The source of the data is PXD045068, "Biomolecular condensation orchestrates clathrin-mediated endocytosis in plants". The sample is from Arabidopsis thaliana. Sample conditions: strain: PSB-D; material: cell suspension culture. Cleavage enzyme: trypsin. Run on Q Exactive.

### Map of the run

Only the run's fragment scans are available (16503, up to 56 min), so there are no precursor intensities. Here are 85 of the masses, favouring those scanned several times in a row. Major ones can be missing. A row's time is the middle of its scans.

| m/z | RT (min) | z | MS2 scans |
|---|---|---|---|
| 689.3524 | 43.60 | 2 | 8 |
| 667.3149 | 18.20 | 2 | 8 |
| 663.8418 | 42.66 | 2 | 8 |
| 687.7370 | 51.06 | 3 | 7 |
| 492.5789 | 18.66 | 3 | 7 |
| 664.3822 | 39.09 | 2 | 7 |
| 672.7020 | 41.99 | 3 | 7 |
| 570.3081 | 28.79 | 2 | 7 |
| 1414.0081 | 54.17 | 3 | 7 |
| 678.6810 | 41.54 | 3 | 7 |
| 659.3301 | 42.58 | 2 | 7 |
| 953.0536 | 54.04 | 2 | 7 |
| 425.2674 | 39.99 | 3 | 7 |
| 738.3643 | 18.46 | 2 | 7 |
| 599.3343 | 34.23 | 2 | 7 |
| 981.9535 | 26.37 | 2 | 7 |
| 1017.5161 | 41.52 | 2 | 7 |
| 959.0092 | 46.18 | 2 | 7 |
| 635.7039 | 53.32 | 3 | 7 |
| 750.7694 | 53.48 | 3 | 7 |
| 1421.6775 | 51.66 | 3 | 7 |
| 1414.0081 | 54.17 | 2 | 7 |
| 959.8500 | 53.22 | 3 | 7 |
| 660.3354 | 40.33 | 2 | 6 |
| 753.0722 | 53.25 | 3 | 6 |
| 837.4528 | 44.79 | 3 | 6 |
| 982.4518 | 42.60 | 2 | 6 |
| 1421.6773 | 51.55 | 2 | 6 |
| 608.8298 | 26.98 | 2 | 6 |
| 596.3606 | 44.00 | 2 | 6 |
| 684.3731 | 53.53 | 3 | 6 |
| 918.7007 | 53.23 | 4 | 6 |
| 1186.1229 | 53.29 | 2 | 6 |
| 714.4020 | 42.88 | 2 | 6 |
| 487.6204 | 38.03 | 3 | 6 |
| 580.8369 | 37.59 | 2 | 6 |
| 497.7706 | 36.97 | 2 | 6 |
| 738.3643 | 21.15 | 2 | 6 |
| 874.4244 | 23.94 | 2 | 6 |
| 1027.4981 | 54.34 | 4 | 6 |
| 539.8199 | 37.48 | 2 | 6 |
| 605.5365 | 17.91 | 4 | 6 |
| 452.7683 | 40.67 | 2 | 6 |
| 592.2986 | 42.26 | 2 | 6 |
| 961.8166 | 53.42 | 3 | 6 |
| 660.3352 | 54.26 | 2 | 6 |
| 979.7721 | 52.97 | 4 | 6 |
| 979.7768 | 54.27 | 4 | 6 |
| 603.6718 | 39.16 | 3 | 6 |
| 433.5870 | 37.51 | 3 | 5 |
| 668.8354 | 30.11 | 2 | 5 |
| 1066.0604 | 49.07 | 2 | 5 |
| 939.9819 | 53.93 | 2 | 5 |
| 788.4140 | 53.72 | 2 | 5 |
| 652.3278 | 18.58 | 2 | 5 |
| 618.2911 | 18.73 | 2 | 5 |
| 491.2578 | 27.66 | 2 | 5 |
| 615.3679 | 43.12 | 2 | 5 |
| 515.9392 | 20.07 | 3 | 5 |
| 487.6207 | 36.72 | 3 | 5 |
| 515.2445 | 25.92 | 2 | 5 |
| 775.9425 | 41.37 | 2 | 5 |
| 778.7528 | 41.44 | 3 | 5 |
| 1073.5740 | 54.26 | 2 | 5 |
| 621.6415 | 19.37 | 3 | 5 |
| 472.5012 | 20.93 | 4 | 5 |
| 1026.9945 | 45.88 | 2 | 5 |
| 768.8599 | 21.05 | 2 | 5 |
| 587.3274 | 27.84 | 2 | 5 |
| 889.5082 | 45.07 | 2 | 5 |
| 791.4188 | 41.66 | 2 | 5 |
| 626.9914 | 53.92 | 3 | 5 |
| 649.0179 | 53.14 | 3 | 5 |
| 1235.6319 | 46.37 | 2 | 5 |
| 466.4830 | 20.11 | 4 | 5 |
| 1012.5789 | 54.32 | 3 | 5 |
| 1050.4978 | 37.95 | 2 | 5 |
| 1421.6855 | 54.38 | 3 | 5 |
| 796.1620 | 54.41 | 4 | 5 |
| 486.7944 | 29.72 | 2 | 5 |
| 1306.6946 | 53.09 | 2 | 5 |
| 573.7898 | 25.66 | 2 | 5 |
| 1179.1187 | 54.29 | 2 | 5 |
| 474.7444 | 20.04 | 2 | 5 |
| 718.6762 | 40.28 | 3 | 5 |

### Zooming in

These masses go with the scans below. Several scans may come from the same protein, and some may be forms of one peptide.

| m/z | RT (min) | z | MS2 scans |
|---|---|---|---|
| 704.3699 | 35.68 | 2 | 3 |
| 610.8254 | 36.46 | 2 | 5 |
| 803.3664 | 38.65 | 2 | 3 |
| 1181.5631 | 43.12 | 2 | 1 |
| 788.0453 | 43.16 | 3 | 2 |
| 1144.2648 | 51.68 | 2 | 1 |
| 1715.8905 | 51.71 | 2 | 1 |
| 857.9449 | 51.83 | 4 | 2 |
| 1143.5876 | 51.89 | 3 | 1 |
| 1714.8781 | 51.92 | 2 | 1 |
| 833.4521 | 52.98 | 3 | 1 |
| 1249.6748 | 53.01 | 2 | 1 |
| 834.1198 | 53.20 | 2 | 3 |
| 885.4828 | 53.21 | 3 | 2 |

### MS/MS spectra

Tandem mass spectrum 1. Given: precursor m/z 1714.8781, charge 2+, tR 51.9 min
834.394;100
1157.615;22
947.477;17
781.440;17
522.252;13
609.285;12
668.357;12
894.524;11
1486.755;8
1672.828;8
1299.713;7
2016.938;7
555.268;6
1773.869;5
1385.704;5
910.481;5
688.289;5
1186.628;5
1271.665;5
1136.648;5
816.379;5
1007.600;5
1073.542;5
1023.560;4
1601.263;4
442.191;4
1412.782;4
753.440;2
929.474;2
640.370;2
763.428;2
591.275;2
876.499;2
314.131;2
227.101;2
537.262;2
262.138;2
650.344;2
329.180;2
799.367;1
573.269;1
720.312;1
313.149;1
Assignments: 227.101 = internal-PE | 262.138 = y2+ | 313.149 = internal-PQS | 314.131 = internal-PES | 329.180 = internal-SQL | 442.191 = internal-PESQ | 522.252 = y4+ | 591.275 = y5-H2O+ | 609.285 = y5+ | 650.344 = b6-H2O+ | 668.357 = b6+ | 688.289 = internal-PQSPYD | 720.312 = y6-NH3+ | 763.428 = b7-H2O+ | 781.440 = b7+ | 816.379 = y7-H2O+ | 834.394 = y7+ | 894.524 = b8+ | 929.474 = y8-H2O+ | 947.477 = y8+ | 1007.600 = b9+ | 1136.648 = b10+ | 1157.615 = y10+ | 1271.665 = y11+ | 1299.713 = b11+ | 1385.704 = y12+ | 1412.782 = b12+ | 1486.755 = y13+ | 1672.828 = y14+ | 1773.869 = y15+ | 2016.938 = y17+
Interpretation: ILPESQLILEYIDQTWTNNPILPQSPYDK (prob. 99%)
Protein: Glutathione S-transferase U3 (GSTU3, Q9ZW28)

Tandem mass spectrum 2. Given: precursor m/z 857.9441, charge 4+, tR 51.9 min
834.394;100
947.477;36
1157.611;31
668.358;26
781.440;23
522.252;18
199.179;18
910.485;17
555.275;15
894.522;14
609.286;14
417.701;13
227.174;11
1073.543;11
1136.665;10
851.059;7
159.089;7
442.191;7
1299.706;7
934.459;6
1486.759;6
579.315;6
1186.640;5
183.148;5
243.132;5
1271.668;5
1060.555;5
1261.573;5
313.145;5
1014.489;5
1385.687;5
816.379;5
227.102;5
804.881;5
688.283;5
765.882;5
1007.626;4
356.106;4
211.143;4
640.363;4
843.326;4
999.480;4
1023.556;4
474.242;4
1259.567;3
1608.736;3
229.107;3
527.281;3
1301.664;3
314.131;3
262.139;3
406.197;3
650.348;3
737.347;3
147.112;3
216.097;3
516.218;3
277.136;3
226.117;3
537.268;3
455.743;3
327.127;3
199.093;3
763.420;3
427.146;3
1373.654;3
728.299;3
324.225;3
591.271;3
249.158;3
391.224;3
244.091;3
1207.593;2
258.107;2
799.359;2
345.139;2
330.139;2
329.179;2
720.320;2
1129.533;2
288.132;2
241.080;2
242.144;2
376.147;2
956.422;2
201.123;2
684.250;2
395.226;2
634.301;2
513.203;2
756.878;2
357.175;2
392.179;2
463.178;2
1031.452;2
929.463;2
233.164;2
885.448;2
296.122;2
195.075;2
Same neutral mass as scan 1, at another charge and at about the same time. Shared peaks include that scan's y4+, y5+, y7+, y8+, y10+, y11+, y12+ and y13+.
Assignments: 147.112 = y1+ | 159.089 = immonium W | 183.148 = internal-LP-CO | 199.179 = a2+ | 211.143 = internal-LP | 216.097 = internal-SQ | 226.117 = internal-PQ | 227.102 = internal-PE | 227.174 = b2+ | 243.132 = internal-LE | 244.091 = internal-DQ | 262.139 = y2+ | 288.132 = internal-TW | 296.122 = internal-PES-H2O | 314.131 = internal-PES | 324.225 = b3+ | 327.127 = internal-ESQ-H2O | 329.179 = internal-SQL | 330.139 = internal-TNN | 345.139 = internal-ESQ | 357.175 = internal-IDQ | 376.147 = internal-PYD | 392.179 = internal-YID | 406.197 = internal-LEY | 417.701 = y7++ | 442.191 = internal-PESQ | 463.178 = internal-SPYD | 474.242 = y8++ | 516.218 = internal-WTNN | 522.252 = y4+ | 555.275 = internal-PESQL | 579.315 = y10++ | 591.271 = y5-H2O+ | 609.286 = y5+ | 640.363 = a6+ | 650.348 = b6-H2O+ | 668.358 = b6+ | 720.320 = y6-NH3+ | 737.347 = y6+ | 763.420 = b7-H2O+ | 781.440 = b7+ | 816.379 = y7-H2O+ | 834.394 = y7+ | 894.522 = b8+ | 929.463 = y8-H2O+ | 947.477 = y8+ | 1060.555 = y9+ | 1157.611 = y10+ | 1271.668 = y11+ | 1299.706 = b11+ | 1385.687 = y12+ | 1486.759 = y13+
Interpretation: ILPESQLILEYIDQTWTNNPILPQSPYDK (prob. 99%)
Protein: Glutathione S-transferase U3 (GSTU3, Q9ZW28)

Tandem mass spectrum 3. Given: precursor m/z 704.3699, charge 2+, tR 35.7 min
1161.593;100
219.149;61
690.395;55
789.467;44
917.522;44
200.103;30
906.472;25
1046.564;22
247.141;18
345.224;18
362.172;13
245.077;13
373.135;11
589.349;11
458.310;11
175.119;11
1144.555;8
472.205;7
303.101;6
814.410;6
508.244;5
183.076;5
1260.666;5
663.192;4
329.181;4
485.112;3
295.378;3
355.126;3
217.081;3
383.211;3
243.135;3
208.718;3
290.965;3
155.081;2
Assignments: 175.119 = y1+ | 217.081 = internal-DE-CO | 219.149 = a2+ | 245.077 = internal-DE | 247.141 = b2+ | 329.181 = internal-QVT | 345.224 = y3+ | 355.126 = internal-DEQ-H2O | 362.172 = b3+ | 373.135 = internal-DEQ | 458.310 = y4+ | 472.205 = internal-VDEQ | 589.349 = y5+ | 690.395 = y6+ | 789.467 = y7+ | 917.522 = y8+ | 1046.564 = y9+ | 1144.555 = y10-NH3+ | 1161.593 = y10+ | 1260.666 = y11+
Interpretation: FVDEQVTMIGLR (prob. 99%)
Protein: Glutathione S-transferase U3 (GSTU3, Q9ZW28)

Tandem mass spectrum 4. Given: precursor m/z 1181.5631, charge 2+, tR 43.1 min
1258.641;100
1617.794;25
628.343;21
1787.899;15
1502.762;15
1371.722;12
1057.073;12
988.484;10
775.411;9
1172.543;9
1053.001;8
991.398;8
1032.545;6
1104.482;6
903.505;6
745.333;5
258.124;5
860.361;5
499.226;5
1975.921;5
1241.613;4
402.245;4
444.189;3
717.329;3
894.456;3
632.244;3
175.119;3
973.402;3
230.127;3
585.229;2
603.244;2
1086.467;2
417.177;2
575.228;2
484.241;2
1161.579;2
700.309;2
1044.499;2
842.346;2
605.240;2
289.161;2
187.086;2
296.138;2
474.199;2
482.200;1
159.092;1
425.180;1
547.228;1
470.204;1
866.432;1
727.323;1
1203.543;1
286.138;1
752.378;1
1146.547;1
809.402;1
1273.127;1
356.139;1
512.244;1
Assignments: 159.092 = immonium W | 175.119 = y1+ | 230.127 = a2+ | 258.124 = b2+ | 286.138 = internal-GID | 289.161 = y2+ | 402.245 = y3+ | 417.177 = internal-MGID | 444.189 = b4+ | 484.241 = internal-PEEK | 575.228 = b5+ | 628.343 = y5+ | 632.244 = b6+ | 727.323 = b7-H2O+ | 745.333 = b7+ | 775.411 = y6+ | 809.402 = y13++ | 842.346 = b8-H2O+ | 860.361 = b8+ | 894.456 = y15++ | 903.505 = y7+ | 973.402 = b9-H2O+ | 988.484 = y17++ | 991.398 = b9+ | 1032.545 = y8+ | 1044.499 = y18-NH3++ | 1053.001 = y18++ | 1086.467 = b10-H2O+ | 1104.482 = b10+ | 1161.579 = y9+ | 1172.543 = p-H2O++ | 1241.613 = y10-NH3+ | 1258.641 = y10+ | 1371.722 = y11+ | 1502.762 = y12+ | 1617.794 = y13+ | 1787.899 = y15+
Interpretation: AWEGMGIDMIPEEKFPELNR (prob. 99%)
Protein: Glutathione S-transferase U3 (GSTU3, Q9ZW28)

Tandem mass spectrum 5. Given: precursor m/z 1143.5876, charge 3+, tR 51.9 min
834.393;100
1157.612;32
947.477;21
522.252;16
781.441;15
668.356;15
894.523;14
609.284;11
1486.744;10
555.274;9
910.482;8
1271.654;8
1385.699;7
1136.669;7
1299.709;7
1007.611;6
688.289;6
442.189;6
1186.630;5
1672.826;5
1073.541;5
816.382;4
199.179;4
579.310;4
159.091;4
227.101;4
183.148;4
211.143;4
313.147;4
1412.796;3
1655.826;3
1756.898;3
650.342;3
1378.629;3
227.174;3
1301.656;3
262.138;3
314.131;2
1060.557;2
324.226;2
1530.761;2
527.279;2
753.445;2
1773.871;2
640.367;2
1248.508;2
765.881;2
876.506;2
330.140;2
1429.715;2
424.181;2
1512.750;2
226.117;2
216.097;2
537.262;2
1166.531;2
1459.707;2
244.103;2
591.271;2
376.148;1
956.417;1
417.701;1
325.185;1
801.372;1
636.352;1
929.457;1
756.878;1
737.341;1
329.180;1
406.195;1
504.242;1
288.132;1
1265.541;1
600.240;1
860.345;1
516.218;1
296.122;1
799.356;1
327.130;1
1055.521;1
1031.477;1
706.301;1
The same neutral mass as scan 1, in a different charge state and at about the same time. Recurring here: scan 1's y7+, y8+, y10+, y11+, y12+, y13+, y14+ and y15+.
Assignments: 159.091 = immonium W | 183.148 = internal-LP-CO | 199.179 = a2+ | 211.143 = internal-LP | 216.097 = internal-SQ | 226.117 = internal-PQ | 227.101 = internal-PE | 227.174 = b2+ | 262.138 = y2+ | 288.132 = internal-TW | 296.122 = internal-PES-H2O | 313.147 = internal-PQS | 314.131 = internal-PES | 324.226 = b3+ | 325.185 = internal-NPI | 329.180 = internal-SQL | 330.140 = internal-TNN | 376.148 = internal-PYD | 406.195 = internal-LEY | 417.701 = y7++ | 442.189 = internal-PESQ | 504.242 = y4-H2O+ | 516.218 = internal-WTNN | 522.252 = y4+ | 555.274 = internal-PESQL | 579.310 = y10++ | 591.271 = y5-H2O+ | 609.284 = y5+ | 640.367 = a6+ | 650.342 = b6-H2O+ | 668.356 = b6+ | 688.289 = internal-PQSPYD | 737.341 = y6+ | 753.445 = a7+ | 781.441 = b7+ | 816.382 = y7-H2O+ | 834.393 = y7+ | 876.506 = b8-H2O+ | 894.523 = b8+ | 947.477 = y8+ | 1007.611 = b9+ | 1060.557 = y9+ | 1157.612 = y10+ | 1271.654 = y11+ | 1299.709 = b11+ | 1385.699 = y12+ | 1412.796 = b12+ | 1486.744 = y13+ | 1672.826 = y14+ | 1773.871 = y15+
Interpretation: ILPESQLILEYIDQTWTNNPILPQSPYDK (prob. 99%)
Protein: Glutathione S-transferase U3 (GSTU3, Q9ZW28)

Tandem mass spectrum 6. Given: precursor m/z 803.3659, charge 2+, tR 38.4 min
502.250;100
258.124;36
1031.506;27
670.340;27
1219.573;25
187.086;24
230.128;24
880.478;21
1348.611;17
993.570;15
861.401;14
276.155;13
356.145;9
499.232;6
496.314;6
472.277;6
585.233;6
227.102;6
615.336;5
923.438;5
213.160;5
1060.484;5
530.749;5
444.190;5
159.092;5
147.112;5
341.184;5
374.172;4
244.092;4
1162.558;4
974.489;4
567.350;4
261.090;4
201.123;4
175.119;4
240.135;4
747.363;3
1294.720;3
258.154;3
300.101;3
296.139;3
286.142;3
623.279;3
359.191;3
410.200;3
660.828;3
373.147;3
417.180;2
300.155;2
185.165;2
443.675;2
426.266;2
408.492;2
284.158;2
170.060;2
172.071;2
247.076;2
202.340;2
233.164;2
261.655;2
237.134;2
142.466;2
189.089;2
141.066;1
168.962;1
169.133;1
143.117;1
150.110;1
Relative to scan 4, the neutral mass is about 756.39 Da lighter. The peaks in common include that scan's b2+ and b4+. Shifted by that mass: scan 4's y7+ to 147.112 (y1+ here), y8+ to 276.155 (y2+ here), y10+ to 502.250 (y4+ here), y11+ to 615.336 (y5+ here), y13+ to 861.401 (y7+ here).
Assignments: 147.112 = y1+ | 159.092 = immonium W | 227.102 = internal-PE | 230.128 = a2+ | 247.076 = internal-DM | 258.124 = b2+ | 276.155 = y2+ | 286.142 = internal-GID | 356.145 = internal-PEE | 417.180 = internal-MGID | 444.190 = b4+ | 502.250 = y4+ | 615.336 = y5+ | 861.401 = y7+ | 974.489 = y8+ | 1031.506 = y9+ | 1162.558 = y10+ | 1219.573 = y11+ | 1348.611 = y12+
Interpretation: AWEGMGIDMIPEEK (prob. 99%)
Protein: Glutathione S-transferase U3 (GSTU3, Q9ZW28)

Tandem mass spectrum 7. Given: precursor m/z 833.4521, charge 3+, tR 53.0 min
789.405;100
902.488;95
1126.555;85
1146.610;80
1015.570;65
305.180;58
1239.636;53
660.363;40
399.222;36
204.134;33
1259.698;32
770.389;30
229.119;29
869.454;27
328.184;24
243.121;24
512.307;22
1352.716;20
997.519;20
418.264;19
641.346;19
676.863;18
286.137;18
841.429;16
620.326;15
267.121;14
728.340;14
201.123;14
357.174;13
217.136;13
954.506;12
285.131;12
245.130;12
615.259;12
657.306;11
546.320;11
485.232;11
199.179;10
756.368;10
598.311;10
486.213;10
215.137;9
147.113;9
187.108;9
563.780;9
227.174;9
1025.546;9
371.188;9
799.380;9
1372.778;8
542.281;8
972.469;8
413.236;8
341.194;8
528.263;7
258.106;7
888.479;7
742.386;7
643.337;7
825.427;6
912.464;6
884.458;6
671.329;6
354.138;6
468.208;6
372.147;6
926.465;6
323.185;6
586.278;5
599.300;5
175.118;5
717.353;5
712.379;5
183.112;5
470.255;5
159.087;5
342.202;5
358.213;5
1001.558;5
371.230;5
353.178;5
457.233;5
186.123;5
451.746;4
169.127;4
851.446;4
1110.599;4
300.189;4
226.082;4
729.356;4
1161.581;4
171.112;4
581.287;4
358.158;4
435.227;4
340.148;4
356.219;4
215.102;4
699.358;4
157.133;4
Assignments: 147.113 = y1+ | 171.112 = internal-VA | 186.123 = y2-H2O+ | 187.108 = y2-NH3+ | 199.179 = internal-LI-CO | 201.123 = a2+ | 204.134 = y2+ | 215.102 = internal-DV | 215.137 = internal-IT | 217.136 = internal-IM-CO | 227.174 = internal-LI | 229.119 = b2+ | 245.130 = internal-IM | 258.106 = internal-QE | 286.137 = internal-DVA | 300.189 = a3+ | 305.180 = y3+ | 328.184 = b3+ | 340.148 = internal-EEV-H2O | 353.178 = internal-QEL-H2O | 354.138 = internal-ENQ-H2O | 357.174 = internal-EVQ | 358.158 = internal-EEV | 358.213 = internal-LIM | 371.188 = internal-QEL | 372.147 = internal-ENQ | 399.222 = b4+ | 413.236 = internal-VAIE | 418.264 = y4+ | 451.746 = y8++ | 470.255 = internal-VQEL | 485.232 = internal-LENQ | 486.213 = internal-EEVQ | 512.307 = b5+ | 546.320 = y5+ | 641.346 = b6+ | 643.337 = y6-NH3+ | 660.363 = y6+ | 770.389 = b7+ | 789.405 = y7+ | 851.446 = b8-H2O+ | 869.454 = b8+ | 902.488 = y8+ | 997.519 = b9+ | 1015.570 = y9+ | 1126.555 = b10+ | 1146.610 = y10+ | 1239.636 = b11+ | 1259.698 = y11+ | 1352.716 = b12+ | 1372.778 = y12+
Interpretation: IDVAIEEVQELIMLLENQITGK (prob. 99%)
Protein: Glutathione S-transferase U3 (GSTU3, Q9ZW28)

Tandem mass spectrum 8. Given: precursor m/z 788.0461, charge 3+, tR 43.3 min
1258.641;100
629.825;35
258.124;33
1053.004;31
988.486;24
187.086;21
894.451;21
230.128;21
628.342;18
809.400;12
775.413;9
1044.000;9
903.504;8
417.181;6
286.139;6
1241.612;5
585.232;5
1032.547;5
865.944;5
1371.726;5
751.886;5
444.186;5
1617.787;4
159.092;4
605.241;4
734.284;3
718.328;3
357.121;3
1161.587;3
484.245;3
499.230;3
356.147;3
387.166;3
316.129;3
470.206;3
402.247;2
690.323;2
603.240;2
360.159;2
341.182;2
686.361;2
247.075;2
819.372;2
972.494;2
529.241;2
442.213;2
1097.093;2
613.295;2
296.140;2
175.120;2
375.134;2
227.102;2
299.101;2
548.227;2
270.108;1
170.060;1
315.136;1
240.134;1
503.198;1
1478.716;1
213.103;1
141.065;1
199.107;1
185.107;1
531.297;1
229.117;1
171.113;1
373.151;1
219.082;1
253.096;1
The same neutral mass as scan 4, in a different charge state and at about the same time. Recurring here: scan 4's y9+, y10+, y11+, y13+, y13++, y15++, y17++ and y18++.
Assignments: 159.092 = immonium W | 171.113 = internal-GI | 175.120 = y1+ | 199.107 = internal-PE-CO | 219.082 = internal-DM-CO | 227.102 = internal-PE | 229.117 = internal-ID | 230.128 = a2+ | 247.075 = internal-DM | 258.124 = b2+ | 286.139 = internal-GID | 316.129 = internal-WE | 356.147 = internal-PEE | 360.159 = internal-IDM | 373.151 = internal-WEG | 375.134 = internal-EGMG | 387.166 = b3+ | 402.247 = y3+ | 417.181 = internal-MGID | 444.186 = b4+ | 628.342 = y5+ | 629.825 = y10++ | 686.361 = y11++ | 751.886 = y12++ | 775.413 = y6+ | 809.400 = y13++ | 865.944 = y14++ | 894.451 = y15++ | 903.504 = y7+ | 988.486 = y17++ | 1032.547 = y8+ | 1044.000 = y18-H2O++ | 1053.004 = y18++ | 1161.587 = y9+ | 1241.612 = y10-NH3+ | 1258.641 = y10+ | 1371.726 = y11+ | 1617.787 = y13+
Interpretation: AWEGMGIDMIPEEKFPELNR (prob. 99%)
Protein: Glutathione S-transferase U3 (GSTU3, Q9ZW28)

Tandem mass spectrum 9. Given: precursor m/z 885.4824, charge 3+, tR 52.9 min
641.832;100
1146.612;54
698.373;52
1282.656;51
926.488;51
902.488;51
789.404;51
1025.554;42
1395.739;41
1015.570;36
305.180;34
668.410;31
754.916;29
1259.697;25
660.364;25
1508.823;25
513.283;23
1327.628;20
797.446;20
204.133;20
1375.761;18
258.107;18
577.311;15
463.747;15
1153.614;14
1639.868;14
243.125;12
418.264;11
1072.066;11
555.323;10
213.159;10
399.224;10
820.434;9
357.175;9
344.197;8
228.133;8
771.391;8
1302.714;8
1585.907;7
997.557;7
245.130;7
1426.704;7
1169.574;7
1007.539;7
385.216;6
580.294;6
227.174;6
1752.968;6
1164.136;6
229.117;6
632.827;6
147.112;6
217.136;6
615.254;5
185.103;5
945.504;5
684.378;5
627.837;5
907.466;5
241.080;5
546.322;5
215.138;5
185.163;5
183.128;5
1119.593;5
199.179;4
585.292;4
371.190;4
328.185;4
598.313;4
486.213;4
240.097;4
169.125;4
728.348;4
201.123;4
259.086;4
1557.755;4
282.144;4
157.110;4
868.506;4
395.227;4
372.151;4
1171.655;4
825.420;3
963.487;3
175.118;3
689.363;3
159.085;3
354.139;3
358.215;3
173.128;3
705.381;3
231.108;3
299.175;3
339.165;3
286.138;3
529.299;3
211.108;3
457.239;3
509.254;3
Compared with scan 7, the neutral mass is about 156.09 Da heavier. The peaks in common include scan 7's y4+, y5+, y6+, y7+, y8+, y9+, y10+ and y11+. Shifted by that mass: scan 7's b2+ to 385.216 (b3+ here), b4+ to 555.323 (b5+ here), b5+ to 668.410 (b6+ here), b6+ to 797.446 (b7+ here), b7+ to 926.488 (b8+ here).
Assignments: 147.112 = y1+ | 199.179 = internal-LI-CO | 201.123 = y4-NH3++ | 204.133 = y2+ | 215.138 = internal-IT | 217.136 = internal-IM-CO | 227.174 = internal-LI | 228.133 = internal-VQ | 229.117 = internal-ID | 240.097 = internal-QE-H2O | 245.130 = internal-IM | 258.107 = internal-QE | 286.138 = internal-DVA | 305.180 = y3+ | 328.185 = internal-IDV | 339.165 = internal-EVQ-H2O | 354.139 = internal-ENQ-H2O | 357.175 = internal-EVQ | 358.215 = internal-LIM | 371.190 = internal-QEL | 372.151 = internal-ENQ | 385.216 = b3+ | 399.224 = b7++ | 418.264 = y4+ | 457.239 = internal-NQIT | 463.747 = b8++ | 486.213 = internal-EEVQ | 513.283 = b9++ | 529.299 = y5-NH3+ | 546.322 = y5+ | 555.323 = b5+ | 577.311 = b10++ | 632.827 = b11-H2O++ | 641.832 = b11++ | 660.364 = y6+ | 668.410 = b6+ | 689.363 = b12-H2O++ | 698.373 = b12++ | 754.916 = b13++ | 771.391 = y7-H2O+ | 789.404 = y7+ | 797.446 = b7+ | 820.434 = b14++ | 902.488 = y8+ | 926.488 = b8+ | 997.557 = y9-H2O+ | 1007.539 = b9-H2O+ | 1015.570 = y9+ | 1025.554 = b9+ | 1146.612 = y10+ | 1153.614 = b10+ | 1259.697 = y11+ | 1282.656 = b11+ | 1395.739 = b12+ | 1508.823 = b13+ | 1639.868 = b14+
Interpretation: RIDVAIEEVQELIMLLENQITGK (prob. 99%)
Protein: Glutathione S-transferase U3 (GSTU3, Q9ZW28)
Probable co-eluting peptide: SPPLPYLLSWLLQSR (2+, m/z 885.50): 175.118 = y1+ | 282.144 = b3+ | 395.227 = b4+ | 1375.761 = y11+ | 1585.907 = y13+

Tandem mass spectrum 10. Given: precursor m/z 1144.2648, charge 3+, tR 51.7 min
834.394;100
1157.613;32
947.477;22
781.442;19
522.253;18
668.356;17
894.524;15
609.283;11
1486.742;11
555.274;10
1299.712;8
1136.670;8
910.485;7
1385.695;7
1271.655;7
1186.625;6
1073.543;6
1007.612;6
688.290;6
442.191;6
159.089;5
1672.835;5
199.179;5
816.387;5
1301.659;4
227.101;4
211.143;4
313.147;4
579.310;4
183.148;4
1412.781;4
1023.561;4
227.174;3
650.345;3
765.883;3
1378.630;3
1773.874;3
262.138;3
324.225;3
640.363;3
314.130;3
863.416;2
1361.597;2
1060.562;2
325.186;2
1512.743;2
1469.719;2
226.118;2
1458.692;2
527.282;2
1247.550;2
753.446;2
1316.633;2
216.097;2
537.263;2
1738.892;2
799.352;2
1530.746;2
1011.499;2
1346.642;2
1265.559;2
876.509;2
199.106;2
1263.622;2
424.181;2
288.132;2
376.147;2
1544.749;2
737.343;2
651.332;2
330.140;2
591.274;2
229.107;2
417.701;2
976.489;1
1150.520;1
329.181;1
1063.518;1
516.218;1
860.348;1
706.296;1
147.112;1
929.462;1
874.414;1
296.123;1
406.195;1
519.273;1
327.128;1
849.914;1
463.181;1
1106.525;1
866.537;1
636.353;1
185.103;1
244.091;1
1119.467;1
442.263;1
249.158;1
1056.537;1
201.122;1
Assignments: 147.112 = y1+ | 159.089 = immonium W | 183.148 = internal-LP-CO | 199.106 = internal-PE-CO | 199.179 = a2+ | 211.143 = internal-LP | 216.097 = internal-SQ | 226.118 = internal-PQ | 227.101 = internal-PE | 227.174 = b2+ | 244.091 = internal-DQ | 262.138 = y2+ | 288.132 = internal-TW | 296.123 = internal-PES-H2O | 313.147 = internal-PQS | 314.130 = internal-PES | 324.225 = b3+ | 325.186 = internal-NPI | 329.181 = internal-SQL | 330.140 = internal-TNN | 376.147 = internal-PYD | 406.195 = internal-LEY | 417.701 = y7++ | 442.191 = internal-PESQ | 442.263 = internal-SQLI | 463.181 = internal-SPYD | 516.218 = internal-WTNN | 522.253 = y4+ | 555.274 = internal-PESQL | 579.310 = y10++ | 591.274 = y5-H2O+ | 609.283 = y5+ | 640.363 = a6+ | 650.345 = b6-H2O+ | 651.332 = b6-NH3+ | 668.356 = b6+ | 688.290 = internal-PQSPYD | 737.343 = y6+ | 753.446 = a7+ | 781.442 = b7+ | 816.387 = y7-H2O+ | 834.394 = y7+ | 876.509 = b8-H2O+ | 894.524 = b8+ | 929.462 = y8-H2O+ | 947.477 = y8+ | 1007.612 = b9+ | 1060.562 = y9+ | 1157.613 = y10+ | 1271.655 = y11+ | 1299.712 = b11+ | 1385.695 = y12+ | 1469.719 = y13-NH3+ | 1486.742 = y13+ | 1544.749 = y26-NH3++ | 1672.835 = y14+ | 1773.874 = y15+
Interpretation: ILPESQLILEYIDQTWTNNPILPQSPYDK as its M+2 isotope (prob. 98%)
Protein: Glutathione S-transferase U3 (GSTU3, Q9ZW28)

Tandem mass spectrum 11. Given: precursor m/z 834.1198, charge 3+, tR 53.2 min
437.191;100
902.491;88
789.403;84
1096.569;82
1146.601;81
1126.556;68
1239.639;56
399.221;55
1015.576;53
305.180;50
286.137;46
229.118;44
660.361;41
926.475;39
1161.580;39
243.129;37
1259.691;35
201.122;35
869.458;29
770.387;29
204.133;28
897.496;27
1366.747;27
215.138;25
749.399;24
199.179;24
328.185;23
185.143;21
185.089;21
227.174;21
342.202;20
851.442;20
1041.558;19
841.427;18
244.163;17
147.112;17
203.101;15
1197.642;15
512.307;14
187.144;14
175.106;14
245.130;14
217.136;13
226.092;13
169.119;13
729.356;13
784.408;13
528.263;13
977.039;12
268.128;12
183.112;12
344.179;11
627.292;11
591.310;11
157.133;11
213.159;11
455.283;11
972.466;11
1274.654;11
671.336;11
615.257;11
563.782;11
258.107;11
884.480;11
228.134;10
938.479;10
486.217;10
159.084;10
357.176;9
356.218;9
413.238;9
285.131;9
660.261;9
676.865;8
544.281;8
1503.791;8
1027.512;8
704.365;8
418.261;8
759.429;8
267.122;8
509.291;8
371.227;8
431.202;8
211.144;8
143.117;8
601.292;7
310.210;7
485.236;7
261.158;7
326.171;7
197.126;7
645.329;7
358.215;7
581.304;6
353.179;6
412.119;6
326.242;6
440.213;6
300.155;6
Assignments: 147.112 = y1+ | 187.144 = internal-IT-CO | 197.126 = internal-IT-H2O | 199.179 = internal-LI-CO | 201.122 = a2+ | 204.133 = y2+ | 215.138 = internal-IT | 217.136 = internal-IM-CO | 227.174 = internal-LI | 228.134 = internal-VQ | 229.118 = b2+ | 245.130 = internal-IM | 258.107 = internal-QE | 286.137 = internal-DVA | 305.180 = y3+ | 328.185 = b3+ | 356.218 = internal-ELI | 357.176 = internal-EVQ | 358.215 = internal-LIM | 371.227 = a4+ | 399.221 = b4+ | 413.238 = internal-VAIE | 418.261 = y4+ | 485.236 = internal-LENQ | 486.217 = internal-EEVQ | 512.307 = b5+ | 660.361 = y6+ | 770.387 = b7+ | 789.403 = y7+ | 851.442 = b8-H2O+ | 869.458 = b8+ | 884.480 = y8-H2O+ | 902.491 = y8+ | 1015.576 = y9+ | 1041.558 = y18-H2O++ | 1126.556 = b10+ | 1146.601 = y10+ | 1239.639 = b11+ | 1259.691 = y11+
Interpretation: IDVAIEEVQELIMLLENQITGK as its M+2 isotope (prob. 99%)
Protein: Glutathione S-transferase U3 (GSTU3, Q9ZW28)

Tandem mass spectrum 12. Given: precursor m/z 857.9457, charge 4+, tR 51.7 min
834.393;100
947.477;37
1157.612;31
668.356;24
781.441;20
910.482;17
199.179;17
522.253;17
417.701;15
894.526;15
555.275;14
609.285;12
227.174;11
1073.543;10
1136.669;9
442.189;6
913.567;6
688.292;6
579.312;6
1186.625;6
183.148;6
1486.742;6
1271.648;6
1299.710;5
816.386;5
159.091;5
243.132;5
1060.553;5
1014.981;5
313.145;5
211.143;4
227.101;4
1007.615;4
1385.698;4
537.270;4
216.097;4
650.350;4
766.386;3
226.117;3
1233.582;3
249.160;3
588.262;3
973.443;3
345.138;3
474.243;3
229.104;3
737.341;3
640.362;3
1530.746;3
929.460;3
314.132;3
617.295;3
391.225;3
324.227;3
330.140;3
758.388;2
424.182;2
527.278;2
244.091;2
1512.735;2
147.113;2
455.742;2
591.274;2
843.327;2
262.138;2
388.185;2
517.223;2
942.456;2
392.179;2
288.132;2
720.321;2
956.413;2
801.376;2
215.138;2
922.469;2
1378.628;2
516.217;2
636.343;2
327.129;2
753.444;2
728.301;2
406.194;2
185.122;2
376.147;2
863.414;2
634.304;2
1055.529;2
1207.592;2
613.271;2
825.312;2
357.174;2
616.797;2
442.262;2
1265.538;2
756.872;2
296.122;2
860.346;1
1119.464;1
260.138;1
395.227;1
Same precursor as scan 2 and at about the same time. Recurring here: that scan's y8+, y8++, y9+, y10+, y10++, y11+, y12+ and y13+.
Assignments: 147.113 = y1+ | 159.091 = immonium W | 183.148 = internal-LP-CO | 199.179 = a2+ | 211.143 = internal-LP | 215.138 = internal-LE-CO | 216.097 = internal-SQ | 226.117 = internal-PQ | 227.101 = internal-PE | 227.174 = b2+ | 243.132 = internal-LE | 244.091 = internal-DQ | 260.138 = internal-TW-CO | 262.138 = y2+ | 288.132 = internal-TW | 296.122 = internal-PES-H2O | 314.132 = internal-PES | 324.227 = b3+ | 327.129 = internal-ESQ-H2O | 330.140 = internal-TNN | 345.138 = internal-ESQ | 357.174 = internal-IDQ | 376.147 = internal-PYD | 388.185 = internal-LEY-H2O | 392.179 = internal-YID | 406.194 = internal-LEY | 417.701 = y7++ | 442.189 = internal-PESQ | 442.262 = internal-SQLI | 474.243 = y8++ | 516.217 = internal-WTNN | 522.253 = y4+ | 555.275 = internal-PESQL | 579.312 = y10++ | 591.274 = y5-H2O+ | 609.285 = y5+ | 640.362 = a6+ | 650.350 = b6-H2O+ | 668.356 = b6+ | 688.292 = internal-PQSPYD | 720.321 = y6-NH3+ | 737.341 = y6+ | 753.444 = a7+ | 781.441 = b7+ | 816.386 = y7-H2O+ | 834.393 = y7+ | 894.526 = b8+ | 929.460 = y8-H2O+ | 942.456 = y16-H2O++ | 947.477 = y8+ | 1007.615 = b9+ | 1060.553 = y9+ | 1157.612 = y10+ | 1271.648 = y11+ | 1299.710 = b11+ | 1385.698 = y12+ | 1486.742 = y13+
Interpretation: ILPESQLILEYIDQTWTNNPILPQSPYDK (prob. 99%)
Protein: Glutathione S-transferase U3 (GSTU3, Q9ZW28)

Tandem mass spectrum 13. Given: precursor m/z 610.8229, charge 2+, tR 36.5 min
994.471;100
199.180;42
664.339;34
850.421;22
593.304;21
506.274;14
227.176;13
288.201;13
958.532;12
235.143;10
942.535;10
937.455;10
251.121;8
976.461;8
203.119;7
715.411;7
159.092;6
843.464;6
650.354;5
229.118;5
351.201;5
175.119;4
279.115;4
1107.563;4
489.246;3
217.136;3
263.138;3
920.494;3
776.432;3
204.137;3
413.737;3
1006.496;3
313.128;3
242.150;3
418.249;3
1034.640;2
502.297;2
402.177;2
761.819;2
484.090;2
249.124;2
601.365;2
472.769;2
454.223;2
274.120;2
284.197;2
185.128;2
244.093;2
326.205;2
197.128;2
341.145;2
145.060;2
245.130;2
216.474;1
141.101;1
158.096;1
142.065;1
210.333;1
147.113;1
Assignments: 145.060 = internal-GS | 159.092 = immonium W | 175.119 = y1+ | 199.180 = a2+ | 227.176 = b2+ | 245.130 = internal-PF | 274.120 = internal-SW | 284.197 = b3+ | 402.177 = internal-GSWA | 489.246 = y4-NH3+ | 506.274 = y4+ | 593.304 = y5+ | 664.339 = y6+ | 850.421 = y7+ | 937.455 = y8+ | 976.461 = y9-H2O+ | 994.471 = y9+ | 1107.563 = y10+
Interpretation: LIGSWASPFSR (prob. 99%)
Protein: Glutathione S-transferase U3 (GSTU3, Q9ZW28)
Probable co-eluting peptide: FMVQNVVDLR (2+, m/z 610.83): 279.115 = b2+ | 288.201 = y2+ | 502.297 = y4+ | 601.365 = y5+ | 715.411 = y6+ | 843.464 = y7+ | 942.535 = y8+

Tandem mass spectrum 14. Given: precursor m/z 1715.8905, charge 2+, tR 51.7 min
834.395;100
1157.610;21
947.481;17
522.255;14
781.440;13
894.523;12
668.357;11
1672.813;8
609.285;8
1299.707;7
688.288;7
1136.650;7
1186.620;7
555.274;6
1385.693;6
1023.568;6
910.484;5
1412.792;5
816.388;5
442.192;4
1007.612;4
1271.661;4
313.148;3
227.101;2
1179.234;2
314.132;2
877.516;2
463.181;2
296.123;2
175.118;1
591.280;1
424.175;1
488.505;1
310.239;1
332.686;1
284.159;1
Assignments: 227.101 = internal-PE | 296.123 = internal-PES-H2O | 313.148 = internal-PQS | 314.132 = internal-PES | 442.192 = internal-PESQ | 463.181 = internal-SPYD | 522.255 = y4+ | 555.274 = internal-PESQL | 591.280 = y5-H2O+ | 609.285 = y5+ | 668.357 = b6+ | 688.288 = internal-PQSPYD | 781.440 = b7+ | 816.388 = y7-H2O+ | 834.395 = y7+ | 894.523 = b8+ | 947.481 = y8+ | 1007.612 = b9+ | 1136.650 = b10+ | 1157.610 = y10+ | 1271.661 = y11+ | 1299.707 = b11+ | 1385.693 = y12+ | 1412.792 = b12+ | 1672.813 = y14+
Interpretation: ILPESQLILEYIDQTWTNNPILPQSPYDK as its M+2 isotope (prob. 98%)
Protein: Glutathione S-transferase U3 (GSTU3, Q9ZW28)

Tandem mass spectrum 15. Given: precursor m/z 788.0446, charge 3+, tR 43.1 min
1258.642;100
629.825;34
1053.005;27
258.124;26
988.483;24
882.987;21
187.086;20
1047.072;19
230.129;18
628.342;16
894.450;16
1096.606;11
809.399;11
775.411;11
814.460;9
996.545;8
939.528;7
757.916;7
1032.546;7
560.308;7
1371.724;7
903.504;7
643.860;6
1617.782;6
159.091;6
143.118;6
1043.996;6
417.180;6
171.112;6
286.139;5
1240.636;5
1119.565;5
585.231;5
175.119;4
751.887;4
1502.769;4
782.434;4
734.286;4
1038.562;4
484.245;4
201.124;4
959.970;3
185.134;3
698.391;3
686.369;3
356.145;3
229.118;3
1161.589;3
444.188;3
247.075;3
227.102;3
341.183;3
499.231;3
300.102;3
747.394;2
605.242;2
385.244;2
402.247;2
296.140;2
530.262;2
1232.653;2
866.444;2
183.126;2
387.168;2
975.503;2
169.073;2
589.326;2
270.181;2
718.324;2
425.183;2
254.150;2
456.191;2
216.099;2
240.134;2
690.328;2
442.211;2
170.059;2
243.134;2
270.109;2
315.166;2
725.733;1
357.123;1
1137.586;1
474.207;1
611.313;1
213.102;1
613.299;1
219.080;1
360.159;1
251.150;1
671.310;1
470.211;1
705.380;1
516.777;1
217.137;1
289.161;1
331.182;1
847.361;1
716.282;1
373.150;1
The same neutral mass as scan 4, in a different charge state and at about the same time. Recurring here: that scan's y10+, y11+, y12+, y13+, y13++, y15++, y17++ and y18++.
Assignments: 143.118 = internal-GI-CO | 159.091 = immonium W | 171.112 = internal-GI | 175.119 = y1+ | 201.124 = internal-ID-CO | 219.080 = internal-DM-CO | 227.102 = internal-PE | 229.118 = internal-ID | 230.129 = a2+ | 243.134 = internal-EL | 247.075 = internal-DM | 258.124 = b2+ | 286.139 = internal-GID | 289.161 = y2+ | 356.145 = internal-PEE | 360.159 = internal-IDM | 373.150 = internal-WEG | 387.168 = b3+ | 402.247 = y3+ | 417.180 = internal-MGID | 444.188 = b4+ | 516.777 = y8++ | 611.313 = y5-NH3+ | 628.342 = y5+ | 629.825 = y10++ | 686.369 = y11++ | 751.887 = y12++ | 775.411 = y6+ | 809.399 = y13++ | 894.450 = y15++ | 903.504 = y7+ | 959.970 = y16++ | 988.483 = y17++ | 1032.546 = y8+ | 1043.996 = y18-H2O++ | 1053.005 = y18++ | 1161.589 = y9+ | 1240.636 = y10-H2O+ | 1258.642 = y10+ | 1371.724 = y11+ | 1502.769 = y12+ | 1617.782 = y13+
Interpretation: AWEGMGIDMIPEEKFPELNR (prob. 99%)
Protein: Glutathione S-transferase U3 (GSTU3, Q9ZW28)

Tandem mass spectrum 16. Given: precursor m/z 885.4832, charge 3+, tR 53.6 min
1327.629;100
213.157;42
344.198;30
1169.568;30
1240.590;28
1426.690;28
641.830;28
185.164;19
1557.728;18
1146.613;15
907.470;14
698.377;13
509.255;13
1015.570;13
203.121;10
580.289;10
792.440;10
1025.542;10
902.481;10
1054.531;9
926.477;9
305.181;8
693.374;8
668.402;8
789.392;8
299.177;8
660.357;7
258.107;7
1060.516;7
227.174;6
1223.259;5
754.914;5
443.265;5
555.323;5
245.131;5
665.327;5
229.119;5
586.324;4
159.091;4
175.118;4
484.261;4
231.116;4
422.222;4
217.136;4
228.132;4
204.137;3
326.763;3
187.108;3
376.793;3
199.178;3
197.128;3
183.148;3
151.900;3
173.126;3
Same precursor as scan 9. Shared peaks include that scan's b13++, y2+, y3+, y6+, y7+, y8+, y9+ and y10+.
Assignments: 187.108 = y2-NH3+ | 204.137 = y2+ | 305.181 = y3+ | 555.323 = b5+ | 641.830 = b11++ | 660.357 = y6+ | 668.402 = b6+ | 698.377 = b12++ | 754.914 = b13++ | 789.392 = y7+ | 902.481 = y8+ | 926.477 = b8+ | 1015.570 = y9+ | 1025.542 = b9+ | 1146.613 = y10+
Interpretation: RIDVAIEEVQELIMLLENQITGK (prob. 99%)
Protein: Glutathione S-transferase U3 (GSTU3, Q9ZW28)

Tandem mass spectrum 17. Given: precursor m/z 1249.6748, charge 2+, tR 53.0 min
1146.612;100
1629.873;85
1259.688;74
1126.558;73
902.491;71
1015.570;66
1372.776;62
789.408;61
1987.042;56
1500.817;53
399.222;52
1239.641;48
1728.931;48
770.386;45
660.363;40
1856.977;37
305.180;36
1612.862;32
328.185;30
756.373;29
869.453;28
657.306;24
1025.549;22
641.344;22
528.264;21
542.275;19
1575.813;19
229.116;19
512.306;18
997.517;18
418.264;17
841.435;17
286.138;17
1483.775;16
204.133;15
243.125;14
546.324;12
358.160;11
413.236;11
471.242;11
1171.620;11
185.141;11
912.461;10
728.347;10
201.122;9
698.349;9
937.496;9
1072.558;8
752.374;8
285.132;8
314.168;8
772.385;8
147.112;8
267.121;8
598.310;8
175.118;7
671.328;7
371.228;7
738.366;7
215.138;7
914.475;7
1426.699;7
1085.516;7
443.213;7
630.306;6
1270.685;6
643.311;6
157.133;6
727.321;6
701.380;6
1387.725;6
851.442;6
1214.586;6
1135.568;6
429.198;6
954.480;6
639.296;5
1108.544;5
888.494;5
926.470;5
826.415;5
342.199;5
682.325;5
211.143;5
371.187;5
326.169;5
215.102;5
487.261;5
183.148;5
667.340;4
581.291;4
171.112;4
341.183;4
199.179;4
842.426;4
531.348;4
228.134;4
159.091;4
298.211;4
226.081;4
The same neutral mass as scan 7, in a different charge state and at about the same time. Recurring here: that scan's y5+, y6+, y7+, y8+, y9+, y10+, y11+ and y12+.
Assignments: 147.112 = y1+ | 171.112 = internal-VA | 201.122 = a2+ | 204.133 = y2+ | 215.102 = internal-DV | 215.138 = internal-IT | 228.134 = internal-VQ | 229.116 = b2+ | 286.138 = internal-DVA | 305.180 = y3+ | 314.168 = internal-AIE | 328.185 = b3+ | 358.160 = internal-EEV | 371.228 = a4+ | 399.222 = b4+ | 413.236 = internal-VAIE | 418.264 = y4+ | 443.213 = internal-AIEE | 471.242 = internal-IEEV | 512.306 = b5+ | 546.324 = y5+ | 641.344 = b6+ | 660.363 = y6+ | 752.374 = b7-H2O+ | 770.386 = b7+ | 772.385 = y7-NH3+ | 789.408 = y7+ | 851.442 = b8-H2O+ | 869.453 = b8+ | 902.491 = y8+ | 997.517 = b9+ | 1015.570 = y9+ | 1108.544 = b10-H2O+ | 1126.558 = b10+ | 1146.612 = y10+ | 1239.641 = b11+ | 1259.688 = y11+ | 1372.776 = y12+ | 1483.775 = b13+ | 1612.862 = y14-NH3+ | 1629.873 = y14+ | 1728.931 = y15+ | 1987.042 = y17+
Interpretation: IDVAIEEVQELIMLLENQITGK (prob. 99%)
Protein: Glutathione S-transferase U3 (GSTU3, Q9ZW28)

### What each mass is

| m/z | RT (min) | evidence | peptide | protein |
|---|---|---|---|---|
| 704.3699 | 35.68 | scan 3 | FVDEQVTMIGLR | GSTU3 |
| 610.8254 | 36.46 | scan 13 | LIGSWASPFSR | GSTU3 |
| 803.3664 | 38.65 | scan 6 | AWEGMGIDMIPEEK | GSTU3 |
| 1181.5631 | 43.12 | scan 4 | AWEGMGIDMIPEEKFPELNR | GSTU3 |
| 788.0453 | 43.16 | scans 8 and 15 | AWEGMGIDMIPEEKFPELNR | GSTU3 |
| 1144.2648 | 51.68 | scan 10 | ILPESQLILEYIDQTWTNNPILPQSPYDK as its M+2 isotope | GSTU3 |
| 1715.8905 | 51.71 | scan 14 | ILPESQLILEYIDQTWTNNPILPQSPYDK as its M+2 isotope | GSTU3 |
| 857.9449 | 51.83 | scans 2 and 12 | ILPESQLILEYIDQTWTNNPILPQSPYDK | GSTU3 |
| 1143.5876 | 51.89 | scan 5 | ILPESQLILEYIDQTWTNNPILPQSPYDK | GSTU3 |
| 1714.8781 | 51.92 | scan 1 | ILPESQLILEYIDQTWTNNPILPQSPYDK | GSTU3 |
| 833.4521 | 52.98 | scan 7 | IDVAIEEVQELIMLLENQITGK | GSTU3 |
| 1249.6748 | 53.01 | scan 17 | IDVAIEEVQELIMLLENQITGK | GSTU3 |
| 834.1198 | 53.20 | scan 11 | IDVAIEEVQELIMLLENQITGK as its M+2 isotope | GSTU3 |
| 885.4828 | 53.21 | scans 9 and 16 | RIDVAIEEVQELIMLLENQITGK | GSTU3 |

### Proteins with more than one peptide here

- Scans 1, 2, 3, 4, 5, 6, 7, 8, 9, 10, 11, 12, 13, 14, 15, 16 and 17: 7 peptides of Glutathione S-transferase U3 (GSTU3, Q9ZW28). These scans cover residues 10-20, 67-95, 104-115, 123-145 and 171-190 of its 225 residues.